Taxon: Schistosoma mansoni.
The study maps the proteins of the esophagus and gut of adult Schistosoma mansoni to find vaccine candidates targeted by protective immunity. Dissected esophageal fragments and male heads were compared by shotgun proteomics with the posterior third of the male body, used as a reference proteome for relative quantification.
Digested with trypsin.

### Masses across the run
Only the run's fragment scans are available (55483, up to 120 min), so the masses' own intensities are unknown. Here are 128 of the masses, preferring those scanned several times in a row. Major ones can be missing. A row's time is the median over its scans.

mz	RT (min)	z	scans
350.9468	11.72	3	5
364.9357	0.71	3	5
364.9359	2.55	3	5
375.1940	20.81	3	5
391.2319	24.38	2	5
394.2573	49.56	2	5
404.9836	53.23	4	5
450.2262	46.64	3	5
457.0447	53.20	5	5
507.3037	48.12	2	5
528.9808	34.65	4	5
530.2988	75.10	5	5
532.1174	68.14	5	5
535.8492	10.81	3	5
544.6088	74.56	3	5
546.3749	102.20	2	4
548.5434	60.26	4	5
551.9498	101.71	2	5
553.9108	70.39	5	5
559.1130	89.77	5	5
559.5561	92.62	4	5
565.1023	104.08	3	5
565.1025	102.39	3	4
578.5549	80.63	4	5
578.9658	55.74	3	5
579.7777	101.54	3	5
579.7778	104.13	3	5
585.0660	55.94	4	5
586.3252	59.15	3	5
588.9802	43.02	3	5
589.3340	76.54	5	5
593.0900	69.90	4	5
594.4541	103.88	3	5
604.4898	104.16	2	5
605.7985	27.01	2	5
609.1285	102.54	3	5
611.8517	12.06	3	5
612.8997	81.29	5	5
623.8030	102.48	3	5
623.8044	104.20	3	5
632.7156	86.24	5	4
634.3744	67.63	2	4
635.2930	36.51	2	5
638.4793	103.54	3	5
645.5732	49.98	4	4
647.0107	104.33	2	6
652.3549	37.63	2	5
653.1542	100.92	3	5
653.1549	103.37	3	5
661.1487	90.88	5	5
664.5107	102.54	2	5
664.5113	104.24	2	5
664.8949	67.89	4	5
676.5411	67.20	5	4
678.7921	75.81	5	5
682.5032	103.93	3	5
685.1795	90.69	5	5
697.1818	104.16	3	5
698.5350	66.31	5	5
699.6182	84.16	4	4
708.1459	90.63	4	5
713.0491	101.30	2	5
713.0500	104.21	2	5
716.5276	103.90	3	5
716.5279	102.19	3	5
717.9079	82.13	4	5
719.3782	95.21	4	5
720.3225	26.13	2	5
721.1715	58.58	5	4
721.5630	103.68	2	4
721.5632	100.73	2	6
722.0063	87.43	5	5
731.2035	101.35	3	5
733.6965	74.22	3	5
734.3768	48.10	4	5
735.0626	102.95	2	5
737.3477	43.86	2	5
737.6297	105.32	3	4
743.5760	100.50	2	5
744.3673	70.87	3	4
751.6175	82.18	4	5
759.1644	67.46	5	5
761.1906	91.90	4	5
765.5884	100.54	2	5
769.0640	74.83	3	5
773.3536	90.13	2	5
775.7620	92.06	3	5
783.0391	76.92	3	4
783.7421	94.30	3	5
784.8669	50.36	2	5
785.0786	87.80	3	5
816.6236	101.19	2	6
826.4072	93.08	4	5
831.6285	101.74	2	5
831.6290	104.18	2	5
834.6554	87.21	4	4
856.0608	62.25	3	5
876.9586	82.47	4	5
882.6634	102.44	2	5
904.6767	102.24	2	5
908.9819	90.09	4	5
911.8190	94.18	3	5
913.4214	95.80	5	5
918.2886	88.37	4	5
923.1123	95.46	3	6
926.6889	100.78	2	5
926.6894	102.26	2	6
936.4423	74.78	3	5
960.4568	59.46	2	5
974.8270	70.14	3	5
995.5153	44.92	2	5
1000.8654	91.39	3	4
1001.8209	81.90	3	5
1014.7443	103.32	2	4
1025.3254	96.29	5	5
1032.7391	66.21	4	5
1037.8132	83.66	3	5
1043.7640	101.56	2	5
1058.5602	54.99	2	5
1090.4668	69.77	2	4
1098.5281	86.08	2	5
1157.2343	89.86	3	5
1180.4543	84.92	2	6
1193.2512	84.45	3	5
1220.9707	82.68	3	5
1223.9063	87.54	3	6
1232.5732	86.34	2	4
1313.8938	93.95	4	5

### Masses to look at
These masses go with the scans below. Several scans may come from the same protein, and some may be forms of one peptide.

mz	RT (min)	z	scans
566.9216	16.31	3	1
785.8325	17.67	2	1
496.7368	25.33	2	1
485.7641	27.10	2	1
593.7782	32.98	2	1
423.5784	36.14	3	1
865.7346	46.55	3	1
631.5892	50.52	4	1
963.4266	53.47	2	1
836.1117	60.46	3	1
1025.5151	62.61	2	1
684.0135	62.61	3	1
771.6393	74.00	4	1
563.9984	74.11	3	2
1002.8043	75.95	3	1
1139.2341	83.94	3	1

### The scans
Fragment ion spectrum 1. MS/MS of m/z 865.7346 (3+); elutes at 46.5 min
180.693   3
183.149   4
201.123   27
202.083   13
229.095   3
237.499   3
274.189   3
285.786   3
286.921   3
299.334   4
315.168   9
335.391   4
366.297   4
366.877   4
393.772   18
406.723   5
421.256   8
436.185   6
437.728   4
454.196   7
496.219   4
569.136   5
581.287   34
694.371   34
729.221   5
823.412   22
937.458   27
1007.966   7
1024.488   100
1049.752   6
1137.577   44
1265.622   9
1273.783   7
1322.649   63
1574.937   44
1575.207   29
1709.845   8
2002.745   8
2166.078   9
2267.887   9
Marked peaks: [(201.123, "b2+"), (202.083, "NS internal"), (229.095, "NN internal"), (274.189, "y2+"), (315.168, "b3+"), (421.256, "y3+"), (581.287, "y4+"), (694.371, "y5+"), (823.412, "y6+"), (937.458, "y7+"), (1007.966, "b19++"), (1024.488, "y8+"), (1137.577, "y9+"), (1265.622, "y10+"), (1322.649, "y11+")]
Best candidate: SLNSNGDNNNDKGQLSNELC[Carbamidomethyl]FVR (firm, 99%)
Protein: Putative macroglobulin/complement (A0A3Q0KJ08)

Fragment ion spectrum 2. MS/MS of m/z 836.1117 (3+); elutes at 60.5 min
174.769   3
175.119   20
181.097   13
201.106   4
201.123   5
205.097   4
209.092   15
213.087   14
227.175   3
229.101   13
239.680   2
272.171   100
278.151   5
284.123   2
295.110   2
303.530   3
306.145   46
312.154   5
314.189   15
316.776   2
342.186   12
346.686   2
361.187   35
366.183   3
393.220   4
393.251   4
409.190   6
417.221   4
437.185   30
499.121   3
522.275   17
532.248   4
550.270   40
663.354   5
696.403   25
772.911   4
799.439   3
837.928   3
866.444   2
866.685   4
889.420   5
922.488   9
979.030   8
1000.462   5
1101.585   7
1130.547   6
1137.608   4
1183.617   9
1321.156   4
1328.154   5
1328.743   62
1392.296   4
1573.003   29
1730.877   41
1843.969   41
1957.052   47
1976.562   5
Marked peaks: [(175.119, "y1+"), (181.097, "a2+"), (201.106, "PM-CO internal"), (209.092, "b2+"), (227.175, "II internal"), (229.101, "PM internal"), (278.151, "a3+"), (284.123, "PGE internal"), (306.145, "b3+"), (342.186, "PMI internal"), (409.190, "a4+"), (437.185, "b4+"), (522.275, "a5+"), (550.270, "b5+"), (663.354, "b6+"), (772.911, "y13++"), (922.488, "y16++"), (979.030, "y17++"), (1183.617, "y10-NH3+"), (1328.743, "y11+"), (1730.877, "y15+"), (1843.969, "y16+"), (1957.052, "y17+")]
Best candidate: [Gln->pyro-Glu]-QPPMIILGETDKPIYRPGENVR (good, 90%)
Protein: Putative macroglobulin/complement (A0A3Q0KJ08)

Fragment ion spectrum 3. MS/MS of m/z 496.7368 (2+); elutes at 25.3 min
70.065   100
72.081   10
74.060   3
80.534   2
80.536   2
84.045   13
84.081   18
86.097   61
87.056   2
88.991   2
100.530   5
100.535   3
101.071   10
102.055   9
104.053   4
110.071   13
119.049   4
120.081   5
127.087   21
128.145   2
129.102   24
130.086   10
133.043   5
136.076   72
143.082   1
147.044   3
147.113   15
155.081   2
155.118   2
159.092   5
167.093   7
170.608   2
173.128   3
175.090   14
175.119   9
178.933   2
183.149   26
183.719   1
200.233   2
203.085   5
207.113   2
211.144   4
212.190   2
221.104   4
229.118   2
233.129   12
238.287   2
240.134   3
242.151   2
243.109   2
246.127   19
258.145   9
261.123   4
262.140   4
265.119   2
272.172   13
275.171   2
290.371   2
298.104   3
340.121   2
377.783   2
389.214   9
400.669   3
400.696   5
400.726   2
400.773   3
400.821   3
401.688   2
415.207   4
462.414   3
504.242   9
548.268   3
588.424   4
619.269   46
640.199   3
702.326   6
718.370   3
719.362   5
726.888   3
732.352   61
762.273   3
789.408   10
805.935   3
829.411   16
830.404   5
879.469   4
Marked peaks: [(70.065, "imm. P"), (84.045, "imm. Q-NH3"), (84.081, "imm. K-NH3"), (86.097, "imm. L/I"), (87.056, "imm. N"), (101.071, "imm. Q"), (129.102, "y1-H2O+"), (130.086, "y1-NH3+"), (136.076, "imm. Y"), (147.113, "y1+"), (183.149, "PL-CO internal"), (211.144, "PL internal"), (229.118, "LD internal"), (233.129, "a2+"), (243.109, "NQ internal"), (258.145, "y2-NH3+"), (261.123, "b2+"), (275.171, "y2+"), (389.214, "y3+"), (415.207, "y7++"), (504.242, "y4+"), (619.269, "y5+"), (732.352, "y6+"), (829.411, "y7+")]
Best candidate: YPLDDNQK (firm, 99%)
Protein: Putative macroglobulin/complement (A0A3Q0KJ08)

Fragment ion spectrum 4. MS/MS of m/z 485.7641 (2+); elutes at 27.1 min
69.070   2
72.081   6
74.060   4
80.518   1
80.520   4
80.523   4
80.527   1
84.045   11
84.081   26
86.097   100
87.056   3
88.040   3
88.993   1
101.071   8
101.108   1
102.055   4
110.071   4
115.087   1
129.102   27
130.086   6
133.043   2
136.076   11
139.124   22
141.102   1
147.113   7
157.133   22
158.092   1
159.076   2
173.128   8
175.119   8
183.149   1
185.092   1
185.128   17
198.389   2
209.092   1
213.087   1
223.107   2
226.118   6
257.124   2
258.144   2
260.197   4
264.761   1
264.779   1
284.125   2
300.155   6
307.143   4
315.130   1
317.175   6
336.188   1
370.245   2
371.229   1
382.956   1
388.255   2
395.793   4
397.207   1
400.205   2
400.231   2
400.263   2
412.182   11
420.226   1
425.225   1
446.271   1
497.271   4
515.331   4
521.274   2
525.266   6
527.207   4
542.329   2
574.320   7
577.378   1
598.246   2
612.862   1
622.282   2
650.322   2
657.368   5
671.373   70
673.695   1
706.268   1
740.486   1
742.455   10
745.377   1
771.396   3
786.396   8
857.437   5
Marked peaks: [(84.045, "imm. E-H2O"), (84.081, "imm. K-NH3"), (86.097, "imm. L/I"), (88.040, "imm. D"), (101.071, "imm. Q"), (101.108, "imm. K"), (102.055, "imm. E"), (129.102, "y1-H2O+"), (130.086, "y1-NH3+"), (147.113, "y1+"), (157.133, "a2+"), (185.092, "DP-CO internal"), (185.128, "b2+"), (213.087, "DP internal"), (260.197, "y2+"), (284.125, "ADP internal"), (300.155, "b3+"), (315.130, "GEQ internal"), (336.188, "y6++"), (370.245, "y3-H2O+"), (371.229, "y3-NH3+"), (388.255, "y3+"), (397.207, "b4+"), (412.182, "PGEQ internal"), (525.266, "PGEQI internal"), (574.320, "y5+"), (671.373, "y6+"), (786.396, "y7+"), (857.437, "y8+")]
Best candidate: IADPGEQIK (firm, 99%)
Protein: Putative macroglobulin/complement (A0A3Q0KJ08)

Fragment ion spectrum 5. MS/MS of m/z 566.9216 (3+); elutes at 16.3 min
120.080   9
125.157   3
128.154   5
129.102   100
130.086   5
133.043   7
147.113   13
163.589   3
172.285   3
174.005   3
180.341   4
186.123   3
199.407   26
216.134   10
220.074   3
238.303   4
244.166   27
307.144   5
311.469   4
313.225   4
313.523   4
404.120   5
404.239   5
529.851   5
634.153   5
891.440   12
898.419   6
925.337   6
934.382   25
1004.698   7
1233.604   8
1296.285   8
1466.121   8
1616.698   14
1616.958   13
Marked peaks: [(120.080, "imm. F"), (129.102, "y1-H2O+"), (130.086, "y1-NH3+"), (133.043, "imm. C(cam)"), (147.113, "y1+"), (186.123, "b2+"), (307.144, "y2+"), (934.382, "y7+")]
Best candidate: KGGFC[Carbamidomethyl]SKPNQC[Carbamidomethyl]QC[Carbamidomethyl]K (good, 90%)
Protein: Putative macroglobulin/complement (A0A3Q0KJ08)

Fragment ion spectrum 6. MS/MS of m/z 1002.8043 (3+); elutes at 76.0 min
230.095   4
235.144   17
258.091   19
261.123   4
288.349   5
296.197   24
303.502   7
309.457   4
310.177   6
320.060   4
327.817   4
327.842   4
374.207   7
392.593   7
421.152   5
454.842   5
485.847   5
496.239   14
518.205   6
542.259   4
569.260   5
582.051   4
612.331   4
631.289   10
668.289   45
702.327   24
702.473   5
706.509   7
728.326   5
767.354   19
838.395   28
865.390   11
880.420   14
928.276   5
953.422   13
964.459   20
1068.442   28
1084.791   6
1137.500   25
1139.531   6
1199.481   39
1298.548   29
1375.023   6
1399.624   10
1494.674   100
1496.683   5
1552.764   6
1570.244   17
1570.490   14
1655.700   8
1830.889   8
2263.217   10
Marked peaks: [(230.095, "PC[Carbamidomethyl]-CO internal"), (235.144, "a2+"), (258.091, "PC[Carbamidomethyl] internal"), (261.123, "YP internal"), (296.197, "PVV internal"), (310.177, "y2+"), (374.207, "PYL internal"), (421.152, "YPC[Carbamidomethyl] internal"), (496.239, "y4+"), (518.205, "YPC[Carbamidomethyl]P internal"), (542.259, "PVVMD internal"), (631.289, "PC[Carbamidomethyl]PYL internal"), (668.289, "y6+"), (702.327, "PC[Carbamidomethyl]PYLA internal"), (767.354, "y7+"), (838.395, "y8+"), (953.422, "y9+"), (964.459, "b8+"), (1068.442, "y10+"), (1199.481, "y11+"), (1298.548, "y12+"), (1399.624, "b12+"), (1494.674, "y14+")]
Best candidate: VYPC[Carbamidomethyl]PYLAYSNALPVVMDDAVGDGEYK (good, 90%)
Protein: Putative macroglobulin/complement (A0A3Q0KJ08)

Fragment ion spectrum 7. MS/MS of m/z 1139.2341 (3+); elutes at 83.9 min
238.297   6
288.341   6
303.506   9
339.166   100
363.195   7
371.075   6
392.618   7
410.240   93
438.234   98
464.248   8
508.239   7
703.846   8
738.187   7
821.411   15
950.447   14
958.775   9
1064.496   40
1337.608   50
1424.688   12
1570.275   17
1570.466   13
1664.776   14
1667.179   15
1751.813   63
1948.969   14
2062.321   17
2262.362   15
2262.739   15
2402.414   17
Marked peaks: [(339.166, "b3-NH3+"), (363.195, "y3+"), (438.234, "b4-NH3+"), (464.248, "y4+"), (821.411, "y7+"), (950.447, "y8+"), (1064.496, "y9+"), (1337.608, "y11+"), (1424.688, "y25++"), (1664.776, "y14+"), (1751.813, "y15+")]
Best candidate: QINVIPEGIQQETTLSDIVC[Carbamidomethyl]LNEQQTTSTR (good, 90%)
Protein: Putative macroglobulin/complement (A0A3Q0KJ08)

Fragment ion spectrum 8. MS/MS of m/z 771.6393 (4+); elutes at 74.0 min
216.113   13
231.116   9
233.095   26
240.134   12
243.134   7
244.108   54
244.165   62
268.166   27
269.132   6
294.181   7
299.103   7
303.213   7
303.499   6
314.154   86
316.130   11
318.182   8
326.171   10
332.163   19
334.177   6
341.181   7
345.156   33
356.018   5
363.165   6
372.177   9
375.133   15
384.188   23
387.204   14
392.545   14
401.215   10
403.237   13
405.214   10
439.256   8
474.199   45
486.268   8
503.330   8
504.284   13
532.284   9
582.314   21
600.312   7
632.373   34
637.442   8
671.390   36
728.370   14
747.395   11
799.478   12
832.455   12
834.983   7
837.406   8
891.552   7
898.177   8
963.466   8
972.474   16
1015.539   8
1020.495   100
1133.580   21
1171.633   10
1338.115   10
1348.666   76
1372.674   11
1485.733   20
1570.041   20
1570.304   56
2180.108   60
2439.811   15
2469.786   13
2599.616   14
Marked peaks: [(303.213, "y2+"), (314.154, "b3-H2O+"), (332.163, "b3+"), (345.156, "TGW internal"), (372.177, "LEE internal"), (474.199, "TGWE internal"), (486.268, "ESLR internal"), (503.330, "y4+"), (504.284, "a5+"), (532.284, "b5+"), (582.314, "PILEE internal"), (632.373, "y5+"), (747.395, "y6+"), (963.466, "y8+"), (1020.495, "y9+"), (1133.580, "y10+"), (1348.666, "y12+"), (1485.733, "b13+"), (2180.108, "y19+")]
Best candidate: VTMVTGWEPILEELHSQLGSEDESLRK (good, 90%)
Protein: Putative macroglobulin/complement (A0A3Q0KJ08)

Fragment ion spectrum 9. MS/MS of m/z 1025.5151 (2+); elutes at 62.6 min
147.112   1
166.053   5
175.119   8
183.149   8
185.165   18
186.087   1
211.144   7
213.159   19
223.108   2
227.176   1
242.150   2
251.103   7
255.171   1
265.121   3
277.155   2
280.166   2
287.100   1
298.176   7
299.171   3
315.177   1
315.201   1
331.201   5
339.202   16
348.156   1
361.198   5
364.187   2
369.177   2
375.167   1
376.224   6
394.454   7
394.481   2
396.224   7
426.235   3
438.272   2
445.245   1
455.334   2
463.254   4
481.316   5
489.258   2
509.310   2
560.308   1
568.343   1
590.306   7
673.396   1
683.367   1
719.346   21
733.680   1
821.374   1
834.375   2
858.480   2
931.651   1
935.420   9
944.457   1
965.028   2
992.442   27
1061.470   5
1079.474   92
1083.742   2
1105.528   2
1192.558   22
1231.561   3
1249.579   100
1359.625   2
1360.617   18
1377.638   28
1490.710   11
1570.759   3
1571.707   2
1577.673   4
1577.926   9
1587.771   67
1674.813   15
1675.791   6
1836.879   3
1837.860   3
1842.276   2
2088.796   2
Marked peaks: [(175.119, "y1+"), (183.149, "PL-CO internal"), (185.165, "a2+"), (186.087, "QG internal"), (211.144, "PL internal"), (213.159, "b2+"), (223.108, "YS-CO internal"), (242.150, "LQ internal"), (251.103, "YS internal"), (277.155, "LY internal"), (280.166, "SPL-H2O internal"), (298.176, "SPL internal"), (299.171, "LQG internal"), (339.202, "PLQ internal"), (348.156, "YSP internal"), (361.198, "y2+"), (364.187, "LYS internal"), (376.224, "b3+"), (396.224, "PLQG internal"), (426.235, "SPLQ internal"), (445.245, "b4-H2O+"), (463.254, "b4+"), (489.258, "y3+"), (509.310, "PLQGI internal"), (560.308, "b5+"), (590.306, "y4+"), (673.396, "b6+"), (719.346, "y5+"), (834.375, "y6+"), (935.420, "y7+"), (992.442, "y8+"), (1061.470, "y9-H2O+"), (1079.474, "y9+"), (1192.558, "y10+"), (1231.561, "y11-H2O+"), (1249.579, "y11+"), (1359.625, "y12-H2O+"), (1360.617, "y12-NH3+"), (1377.638, "y12+"), (1490.710, "y13+"), (1570.759, "y14-NH3+"), (1587.771, "y14+"), (1674.813, "y15+"), (1837.860, "y16+")]
Best candidate: VLYSPLQGISGTDETQWR (firm, 99%)
Protein: Putative macroglobulin/complement (A0A3Q0KJ08)

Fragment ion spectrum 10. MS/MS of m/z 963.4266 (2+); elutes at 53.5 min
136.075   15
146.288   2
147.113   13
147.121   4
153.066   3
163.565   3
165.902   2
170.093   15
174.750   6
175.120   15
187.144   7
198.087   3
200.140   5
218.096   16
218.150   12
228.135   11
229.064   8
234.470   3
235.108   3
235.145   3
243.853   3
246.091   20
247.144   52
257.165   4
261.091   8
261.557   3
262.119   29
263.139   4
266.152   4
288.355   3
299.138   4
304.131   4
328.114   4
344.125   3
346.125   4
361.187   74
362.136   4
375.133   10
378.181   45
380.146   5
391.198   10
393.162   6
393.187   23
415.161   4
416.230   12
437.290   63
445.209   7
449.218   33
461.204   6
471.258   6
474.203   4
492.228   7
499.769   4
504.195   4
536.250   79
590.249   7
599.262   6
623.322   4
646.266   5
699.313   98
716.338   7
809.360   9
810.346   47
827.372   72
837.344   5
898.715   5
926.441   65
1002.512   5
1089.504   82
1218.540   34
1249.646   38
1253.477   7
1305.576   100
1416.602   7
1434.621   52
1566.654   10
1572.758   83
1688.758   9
Marked peaks: [(136.075, "imm. Y"), (147.113, "y1+"), (200.140, "y2-H2O+"), (218.096, "NM-CO internal"), (218.150, "y2+"), (228.135, "VQ internal"), (235.145, "YV-CO internal"), (246.091, "NM internal"), (247.144, "b2+"), (261.091, "ME internal"), (262.119, "FN internal"), (263.139, "YV internal"), (328.114, "ESE-H2O internal"), (346.125, "ESE internal"), (361.187, "b3+"), (362.136, "SEY-H2O internal"), (375.133, "NME internal"), (378.181, "y3+"), (380.146, "SEY internal"), (391.198, "YVQ internal"), (393.162, "FNM internal"), (449.218, "y4+"), (492.228, "b4+"), (536.250, "y5+"), (699.313, "y6+"), (809.360, "y7-H2O+"), (810.346, "y7-NH3+"), (827.372, "y7+"), (837.344, "b7+"), (926.441, "y8+"), (1089.504, "y9+"), (1218.540, "y10+"), (1305.576, "y11+"), (1416.602, "y12-H2O+"), (1434.621, "y12+")]
Best candidate: VFNMESEYVQYSAC[Carbamidomethyl]AK (firm, 99%)
Protein: Putative macroglobulin/complement (A0A3Q0KJ08)

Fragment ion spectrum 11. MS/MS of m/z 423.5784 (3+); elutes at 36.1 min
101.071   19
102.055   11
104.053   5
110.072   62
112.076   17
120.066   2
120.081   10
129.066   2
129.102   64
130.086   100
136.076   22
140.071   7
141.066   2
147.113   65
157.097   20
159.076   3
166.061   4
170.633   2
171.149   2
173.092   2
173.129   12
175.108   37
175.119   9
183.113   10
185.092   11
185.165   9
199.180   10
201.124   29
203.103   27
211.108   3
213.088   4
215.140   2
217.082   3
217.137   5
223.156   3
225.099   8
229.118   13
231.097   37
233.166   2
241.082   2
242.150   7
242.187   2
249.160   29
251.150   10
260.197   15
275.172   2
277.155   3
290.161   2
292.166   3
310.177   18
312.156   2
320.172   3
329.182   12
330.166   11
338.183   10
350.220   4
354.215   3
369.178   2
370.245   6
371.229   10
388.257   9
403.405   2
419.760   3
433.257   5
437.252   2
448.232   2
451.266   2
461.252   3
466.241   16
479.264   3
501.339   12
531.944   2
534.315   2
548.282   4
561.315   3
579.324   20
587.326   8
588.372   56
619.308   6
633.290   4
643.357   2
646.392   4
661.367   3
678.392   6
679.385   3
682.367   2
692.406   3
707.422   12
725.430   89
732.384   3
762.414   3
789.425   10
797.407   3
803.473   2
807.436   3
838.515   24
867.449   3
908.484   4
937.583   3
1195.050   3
Marked peaks: [(101.071, "imm. Q"), (102.055, "imm. E"), (110.072, "imm. H"), (129.102, "y1-H2O+"), (130.086, "y1-NH3+"), (147.113, "y1+"), (173.129, "SI-CO internal"), (175.108, "a2+"), (183.113, "SI-H2O internal"), (185.092, "b2-H2O+"), (201.124, "SI internal"), (203.103, "b2+"), (211.108, "EV-H2O internal"), (213.088, "TE-H2O internal"), (223.156, "IH-CO internal"), (225.099, "HS internal"), (229.118, "EV internal"), (231.097, "TE internal"), (242.150, "IQ internal"), (242.187, "y2-H2O+"), (251.150, "IH internal"), (260.197, "y2+"), (312.156, "TEV-H2O internal"), (320.172, "IHS-H2O internal"), (329.182, "SIQ internal"), (330.166, "TEV internal"), (338.183, "IHS internal"), (350.220, "VIH internal"), (354.215, "y6-H2O++"), (370.245, "y3-H2O+"), (371.229, "y3-NH3+"), (388.257, "y3+"), (419.760, "y7++"), (437.252, "VIHS internal"), (451.266, "IHSI internal"), (466.241, "HSIQ internal"), (479.264, "EVIH internal"), (501.339, "y4+"), (588.372, "y5+"), (707.422, "y6-H2O+"), (725.430, "y6+"), (838.515, "y7+"), (937.583, "y8+")]
Best candidate: TTEVIHSIQLK (firm, 99%)
Protein: Putative macroglobulin/complement (A0A3Q0KJ08)

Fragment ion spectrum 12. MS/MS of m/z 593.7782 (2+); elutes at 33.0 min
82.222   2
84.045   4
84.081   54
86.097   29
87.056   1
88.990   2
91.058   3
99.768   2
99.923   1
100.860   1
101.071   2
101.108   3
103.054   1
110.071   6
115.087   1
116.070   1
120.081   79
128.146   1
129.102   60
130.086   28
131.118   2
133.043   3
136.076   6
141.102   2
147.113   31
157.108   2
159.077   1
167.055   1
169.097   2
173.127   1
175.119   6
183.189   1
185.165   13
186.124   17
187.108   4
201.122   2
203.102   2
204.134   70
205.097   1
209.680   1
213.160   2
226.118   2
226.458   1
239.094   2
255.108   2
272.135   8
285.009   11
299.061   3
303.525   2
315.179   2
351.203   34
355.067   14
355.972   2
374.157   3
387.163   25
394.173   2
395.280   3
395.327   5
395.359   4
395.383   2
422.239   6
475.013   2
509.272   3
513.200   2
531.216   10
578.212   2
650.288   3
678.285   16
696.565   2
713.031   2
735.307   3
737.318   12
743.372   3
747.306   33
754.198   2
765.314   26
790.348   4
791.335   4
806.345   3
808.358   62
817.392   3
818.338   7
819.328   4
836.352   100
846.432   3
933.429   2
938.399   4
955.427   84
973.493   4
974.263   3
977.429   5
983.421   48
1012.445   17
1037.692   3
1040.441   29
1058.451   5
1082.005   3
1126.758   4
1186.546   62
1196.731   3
Marked peaks: [(84.081, "imm. K-NH3"), (101.108, "imm. K"), (120.081, "imm. F"), (129.102, "y1-H2O+"), (130.086, "y1-NH3+"), (147.113, "y1+"), (159.077, "SA internal"), (186.124, "y2-H2O+"), (187.108, "y2-NH3+"), (204.134, "y2+"), (205.097, "FG internal"), (255.108, "b2-NH3+"), (272.135, "b2+"), (351.203, "y3+"), (374.157, "b7-H2O++"), (387.163, "b3+"), (422.239, "y4+"), (509.272, "y5+"), (513.200, "b5-H2O+"), (531.216, "b5+"), (650.288, "a6+"), (678.285, "b6+"), (737.318, "a7+"), (743.372, "y7+"), (747.306, "b7-H2O+"), (765.314, "b7+"), (808.358, "a8+"), (818.338, "b8-H2O+"), (819.328, "b8-NH3+"), (836.352, "b8+"), (955.427, "a9+"), (983.421, "b9+"), (1012.445, "y10-H2O+"), (1040.441, "b10+"), (1186.546, "p+")]
Best candidate: RDDGSFSAFGK (firm, 99%)
Protein: Putative macroglobulin/complement (A0A3Q0KJ08)

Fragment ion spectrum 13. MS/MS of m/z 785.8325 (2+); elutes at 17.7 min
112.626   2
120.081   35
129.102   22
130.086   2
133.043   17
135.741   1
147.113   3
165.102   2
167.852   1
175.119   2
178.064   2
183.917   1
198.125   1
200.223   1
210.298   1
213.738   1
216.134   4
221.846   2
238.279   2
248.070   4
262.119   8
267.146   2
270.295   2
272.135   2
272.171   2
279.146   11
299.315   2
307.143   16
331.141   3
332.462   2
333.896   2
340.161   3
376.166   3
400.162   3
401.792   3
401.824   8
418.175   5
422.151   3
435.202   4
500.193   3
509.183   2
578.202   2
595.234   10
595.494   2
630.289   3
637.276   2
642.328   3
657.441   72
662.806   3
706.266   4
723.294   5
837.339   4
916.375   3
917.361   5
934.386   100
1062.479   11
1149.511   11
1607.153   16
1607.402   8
Compared with scan 5, the neutral mass is about 128.09 Da lighter. The peaks in common include that scan's y1+, y2+ and y7+.
Marked peaks: [(120.081, "imm. F"), (129.102, "y1-H2O+"), (130.086, "y1-NH3+"), (133.043, "imm. C(cam)"), (147.113, "y1+"), (198.125, "SK-H2O internal"), (216.134, "SK internal"), (248.070, "C[Carbamidomethyl]S internal"), (262.119, "b3+"), (307.143, "y2+"), (340.161, "PNQ internal"), (376.166, "C[Carbamidomethyl]SK internal"), (418.175, "y3-NH3+"), (422.151, "b4+"), (435.202, "y3+"), (500.193, "PNQC[Carbamidomethyl] internal"), (509.183, "b5+"), (578.202, "y4-NH3+"), (595.234, "y4+"), (637.276, "b6+"), (706.266, "y5-NH3+"), (723.294, "y5+"), (837.339, "y6+"), (917.361, "y7-NH3+"), (934.386, "y7+"), (1062.479, "y8+"), (1149.511, "y9+")]
Best candidate: GGFC[Carbamidomethyl]SKPNQC[Carbamidomethyl]QC[Carbamidomethyl]K (firm, 99%)
Protein: Putative macroglobulin/complement (A0A3Q0KJ08)

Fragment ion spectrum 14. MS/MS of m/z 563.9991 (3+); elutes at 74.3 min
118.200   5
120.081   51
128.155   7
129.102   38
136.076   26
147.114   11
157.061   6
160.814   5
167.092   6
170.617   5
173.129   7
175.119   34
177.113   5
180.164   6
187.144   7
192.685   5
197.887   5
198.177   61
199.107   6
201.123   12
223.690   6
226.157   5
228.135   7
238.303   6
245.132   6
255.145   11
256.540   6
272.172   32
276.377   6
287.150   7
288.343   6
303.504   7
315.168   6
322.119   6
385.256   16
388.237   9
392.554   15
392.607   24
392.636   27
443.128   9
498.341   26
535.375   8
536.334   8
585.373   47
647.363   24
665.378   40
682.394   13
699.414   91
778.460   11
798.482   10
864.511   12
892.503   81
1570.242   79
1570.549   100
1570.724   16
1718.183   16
Marked peaks: [(120.081, "imm. F"), (173.129, "SL-CO internal"), (175.119, "y1+"), (201.123, "SL internal"), (228.135, "LN internal"), (255.145, "y2-NH3+"), (272.172, "y2+"), (287.150, "b2-NH3+"), (315.168, "NSL internal"), (385.256, "y3+"), (498.341, "y4+"), (585.373, "y5+"), (647.363, "b5-H2O+"), (665.378, "b5+"), (682.394, "y6-NH3+"), (699.414, "y6+"), (778.460, "b6+"), (798.482, "y7+"), (864.511, "a7+"), (892.503, "b7+")]
Best candidate: FRFLTLNVNSLLPR (firm, 99%)
Protein: Putative macroglobulin/complement (A0A3Q0KJ08)

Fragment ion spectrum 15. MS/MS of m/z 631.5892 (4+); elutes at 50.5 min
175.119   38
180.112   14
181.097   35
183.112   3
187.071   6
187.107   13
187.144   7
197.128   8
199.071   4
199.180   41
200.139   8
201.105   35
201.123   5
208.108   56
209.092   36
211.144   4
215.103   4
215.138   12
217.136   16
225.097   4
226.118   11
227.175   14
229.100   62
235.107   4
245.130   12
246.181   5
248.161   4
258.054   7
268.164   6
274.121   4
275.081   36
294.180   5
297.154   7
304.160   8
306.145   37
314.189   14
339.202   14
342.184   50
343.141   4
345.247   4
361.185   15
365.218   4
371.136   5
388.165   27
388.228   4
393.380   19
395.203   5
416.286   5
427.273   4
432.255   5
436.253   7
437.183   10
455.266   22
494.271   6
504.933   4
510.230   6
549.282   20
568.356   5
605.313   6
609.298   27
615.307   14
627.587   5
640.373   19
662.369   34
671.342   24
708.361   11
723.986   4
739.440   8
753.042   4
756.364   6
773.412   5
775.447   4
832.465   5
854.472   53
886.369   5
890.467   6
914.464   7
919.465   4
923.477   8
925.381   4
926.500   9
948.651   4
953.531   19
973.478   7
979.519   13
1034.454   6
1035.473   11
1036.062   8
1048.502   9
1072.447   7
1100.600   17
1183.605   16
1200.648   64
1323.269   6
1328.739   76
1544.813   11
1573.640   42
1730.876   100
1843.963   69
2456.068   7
Relative to scan 2, the neutral mass is about 17.01 Da heavier. Shared peaks include scan 2's y1+, y11+, y15+ and y16+.
Marked peaks: [(175.119, "y1+"), (208.108, "b2-H2O+"), (209.092, "b2-NH3+"), (226.118, "b2+"), (306.145, "b3-NH3+"), (342.184, "PMI internal"), (388.228, "y3+"), (437.183, "b4-NH3+"), (455.266, "PMII internal"), (549.282, "b5-H2O+"), (662.369, "b6-H2O+"), (671.342, "y6+"), (775.447, "b7-H2O+"), (832.465, "b8-H2O+"), (973.478, "y8-NH3+"), (979.519, "b9+"), (1183.605, "y10-NH3+"), (1200.648, "y10+"), (1328.739, "y11+"), (1544.813, "y13+"), (1730.876, "y15+"), (1843.963, "y16+")]
Best candidate: QPPMIILGETDKPIYRPGENVR (good, 90%)
Protein: Putative macroglobulin/complement (A0A3Q0KJ08)
Another precursor seems to contribute: NC[Carbamidomethyl]IIWGNHSNTQFVDVSHAVVK, charge 4, m/z 632.06; its peaks: y2+ 246.181, b2+ 275.081, y3+ 345.247, b3+ 388.165, y4+ 416.286, y6+ 640.373, y7+ 739.440, y8+ 854.472, y10+ 1100.600

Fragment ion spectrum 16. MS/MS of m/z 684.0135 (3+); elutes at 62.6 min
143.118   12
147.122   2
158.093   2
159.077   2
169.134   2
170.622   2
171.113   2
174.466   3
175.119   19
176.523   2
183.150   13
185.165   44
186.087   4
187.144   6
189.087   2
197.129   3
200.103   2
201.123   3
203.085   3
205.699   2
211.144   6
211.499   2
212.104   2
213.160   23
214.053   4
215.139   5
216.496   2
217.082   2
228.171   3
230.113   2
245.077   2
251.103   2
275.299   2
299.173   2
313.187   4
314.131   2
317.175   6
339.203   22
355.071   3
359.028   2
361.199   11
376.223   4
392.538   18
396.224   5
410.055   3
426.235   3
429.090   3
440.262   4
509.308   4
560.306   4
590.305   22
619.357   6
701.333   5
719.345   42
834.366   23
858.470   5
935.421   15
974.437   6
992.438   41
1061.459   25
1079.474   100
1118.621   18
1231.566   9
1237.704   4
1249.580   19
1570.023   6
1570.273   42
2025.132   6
The same neutral mass as scan 9, in a different charge state and at about the same time. The peaks in common include that scan's y2+, y4+, y5+, y6+, y7+, y8+, y9+ and y11+.
Marked peaks: [(143.118, "GI-CO internal"), (158.093, "y1-NH3+"), (159.077, "GT internal"), (171.113, "GI internal"), (175.119, "y1+"), (183.150, "PL-CO internal"), (185.165, "a2+"), (186.087, "QG internal"), (189.087, "TD-CO internal"), (201.123, "IS internal"), (211.144, "PL internal"), (212.104, "TQ-H2O internal"), (213.160, "b2+"), (217.082, "TD internal"), (230.113, "TQ internal"), (245.077, "DE internal"), (251.103, "YS internal"), (299.173, "LQG internal"), (339.203, "PLQ internal"), (361.199, "y2+"), (376.223, "b3+"), (396.224, "PLQG internal"), (426.235, "SPLQ internal"), (509.308, "PLQGI internal"), (560.306, "b5+"), (590.305, "y4+"), (701.333, "y5-H2O+"), (719.345, "y5+"), (834.366, "y6+"), (858.470, "b8+"), (935.421, "y7+"), (974.437, "y8-H2O+"), (992.438, "y8+"), (1061.459, "y9-H2O+"), (1079.474, "y9+"), (1231.566, "y11-H2O+"), (1249.580, "y11+")]
Best candidate: VLYSPLQGISGTDETQWR (firm, 99%)
Protein: Putative macroglobulin/complement (A0A3Q0KJ08)

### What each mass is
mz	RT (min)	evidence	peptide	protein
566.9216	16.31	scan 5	KGGFC[Carbamidomethyl]SKPNQC[Carbamidomethyl]QC[Carbamidomethyl]K	Putative macroglobulin/complement (A0A3Q0KJ08)
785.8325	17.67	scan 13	GGFC[Carbamidomethyl]SKPNQC[Carbamidomethyl]QC[Carbamidomethyl]K	Putative macroglobulin/complement (A0A3Q0KJ08)
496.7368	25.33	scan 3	YPLDDNQK	Putative macroglobulin/complement (A0A3Q0KJ08)
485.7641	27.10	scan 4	IADPGEQIK	Putative macroglobulin/complement (A0A3Q0KJ08)
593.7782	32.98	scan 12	RDDGSFSAFGK	Putative macroglobulin/complement (A0A3Q0KJ08)
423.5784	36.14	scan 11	TTEVIHSIQLK	Putative macroglobulin/complement (A0A3Q0KJ08)
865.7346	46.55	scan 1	SLNSNGDNNNDKGQLSNELC[Carbamidomethyl]FVR	Putative macroglobulin/complement (A0A3Q0KJ08)
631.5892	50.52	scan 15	QPPMIILGETDKPIYRPGENVR	Putative macroglobulin/complement (A0A3Q0KJ08)
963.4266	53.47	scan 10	VFNMESEYVQYSAC[Carbamidomethyl]AK	Putative macroglobulin/complement (A0A3Q0KJ08)
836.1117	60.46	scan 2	[Gln->pyro-Glu]-QPPMIILGETDKPIYRPGENVR	Putative macroglobulin/complement (A0A3Q0KJ08)
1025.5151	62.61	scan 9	VLYSPLQGISGTDETQWR	Putative macroglobulin/complement (A0A3Q0KJ08)
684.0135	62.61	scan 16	VLYSPLQGISGTDETQWR	Putative macroglobulin/complement (A0A3Q0KJ08)
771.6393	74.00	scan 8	VTMVTGWEPILEELHSQLGSEDESLRK	Putative macroglobulin/complement (A0A3Q0KJ08)
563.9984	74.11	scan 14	FRFLTLNVNSLLPR	Putative macroglobulin/complement (A0A3Q0KJ08)
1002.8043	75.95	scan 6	VYPC[Carbamidomethyl]PYLAYSNALPVVMDDAVGDGEYK	Putative macroglobulin/complement (A0A3Q0KJ08)
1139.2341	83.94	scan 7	QINVIPEGIQQETTLSDIVC[Carbamidomethyl]LNEQQTTSTR	Putative macroglobulin/complement (A0A3Q0KJ08)

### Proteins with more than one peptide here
- Scans 1, 2, 3, 4, 5, 6, 7, 8, 9, 10, 11, 12, 13, 14, 15 and 16: 14 peptides of Putative macroglobulin/complement (A0A3Q0KJ08). These scans cover residues 163-209, 321-336, 720-733, 892-900, 922-944, 1010-1036, 1283-1312, 1408-1418, 1477-1494, 1730-1737 and 1821-1847 of its 2124 residues.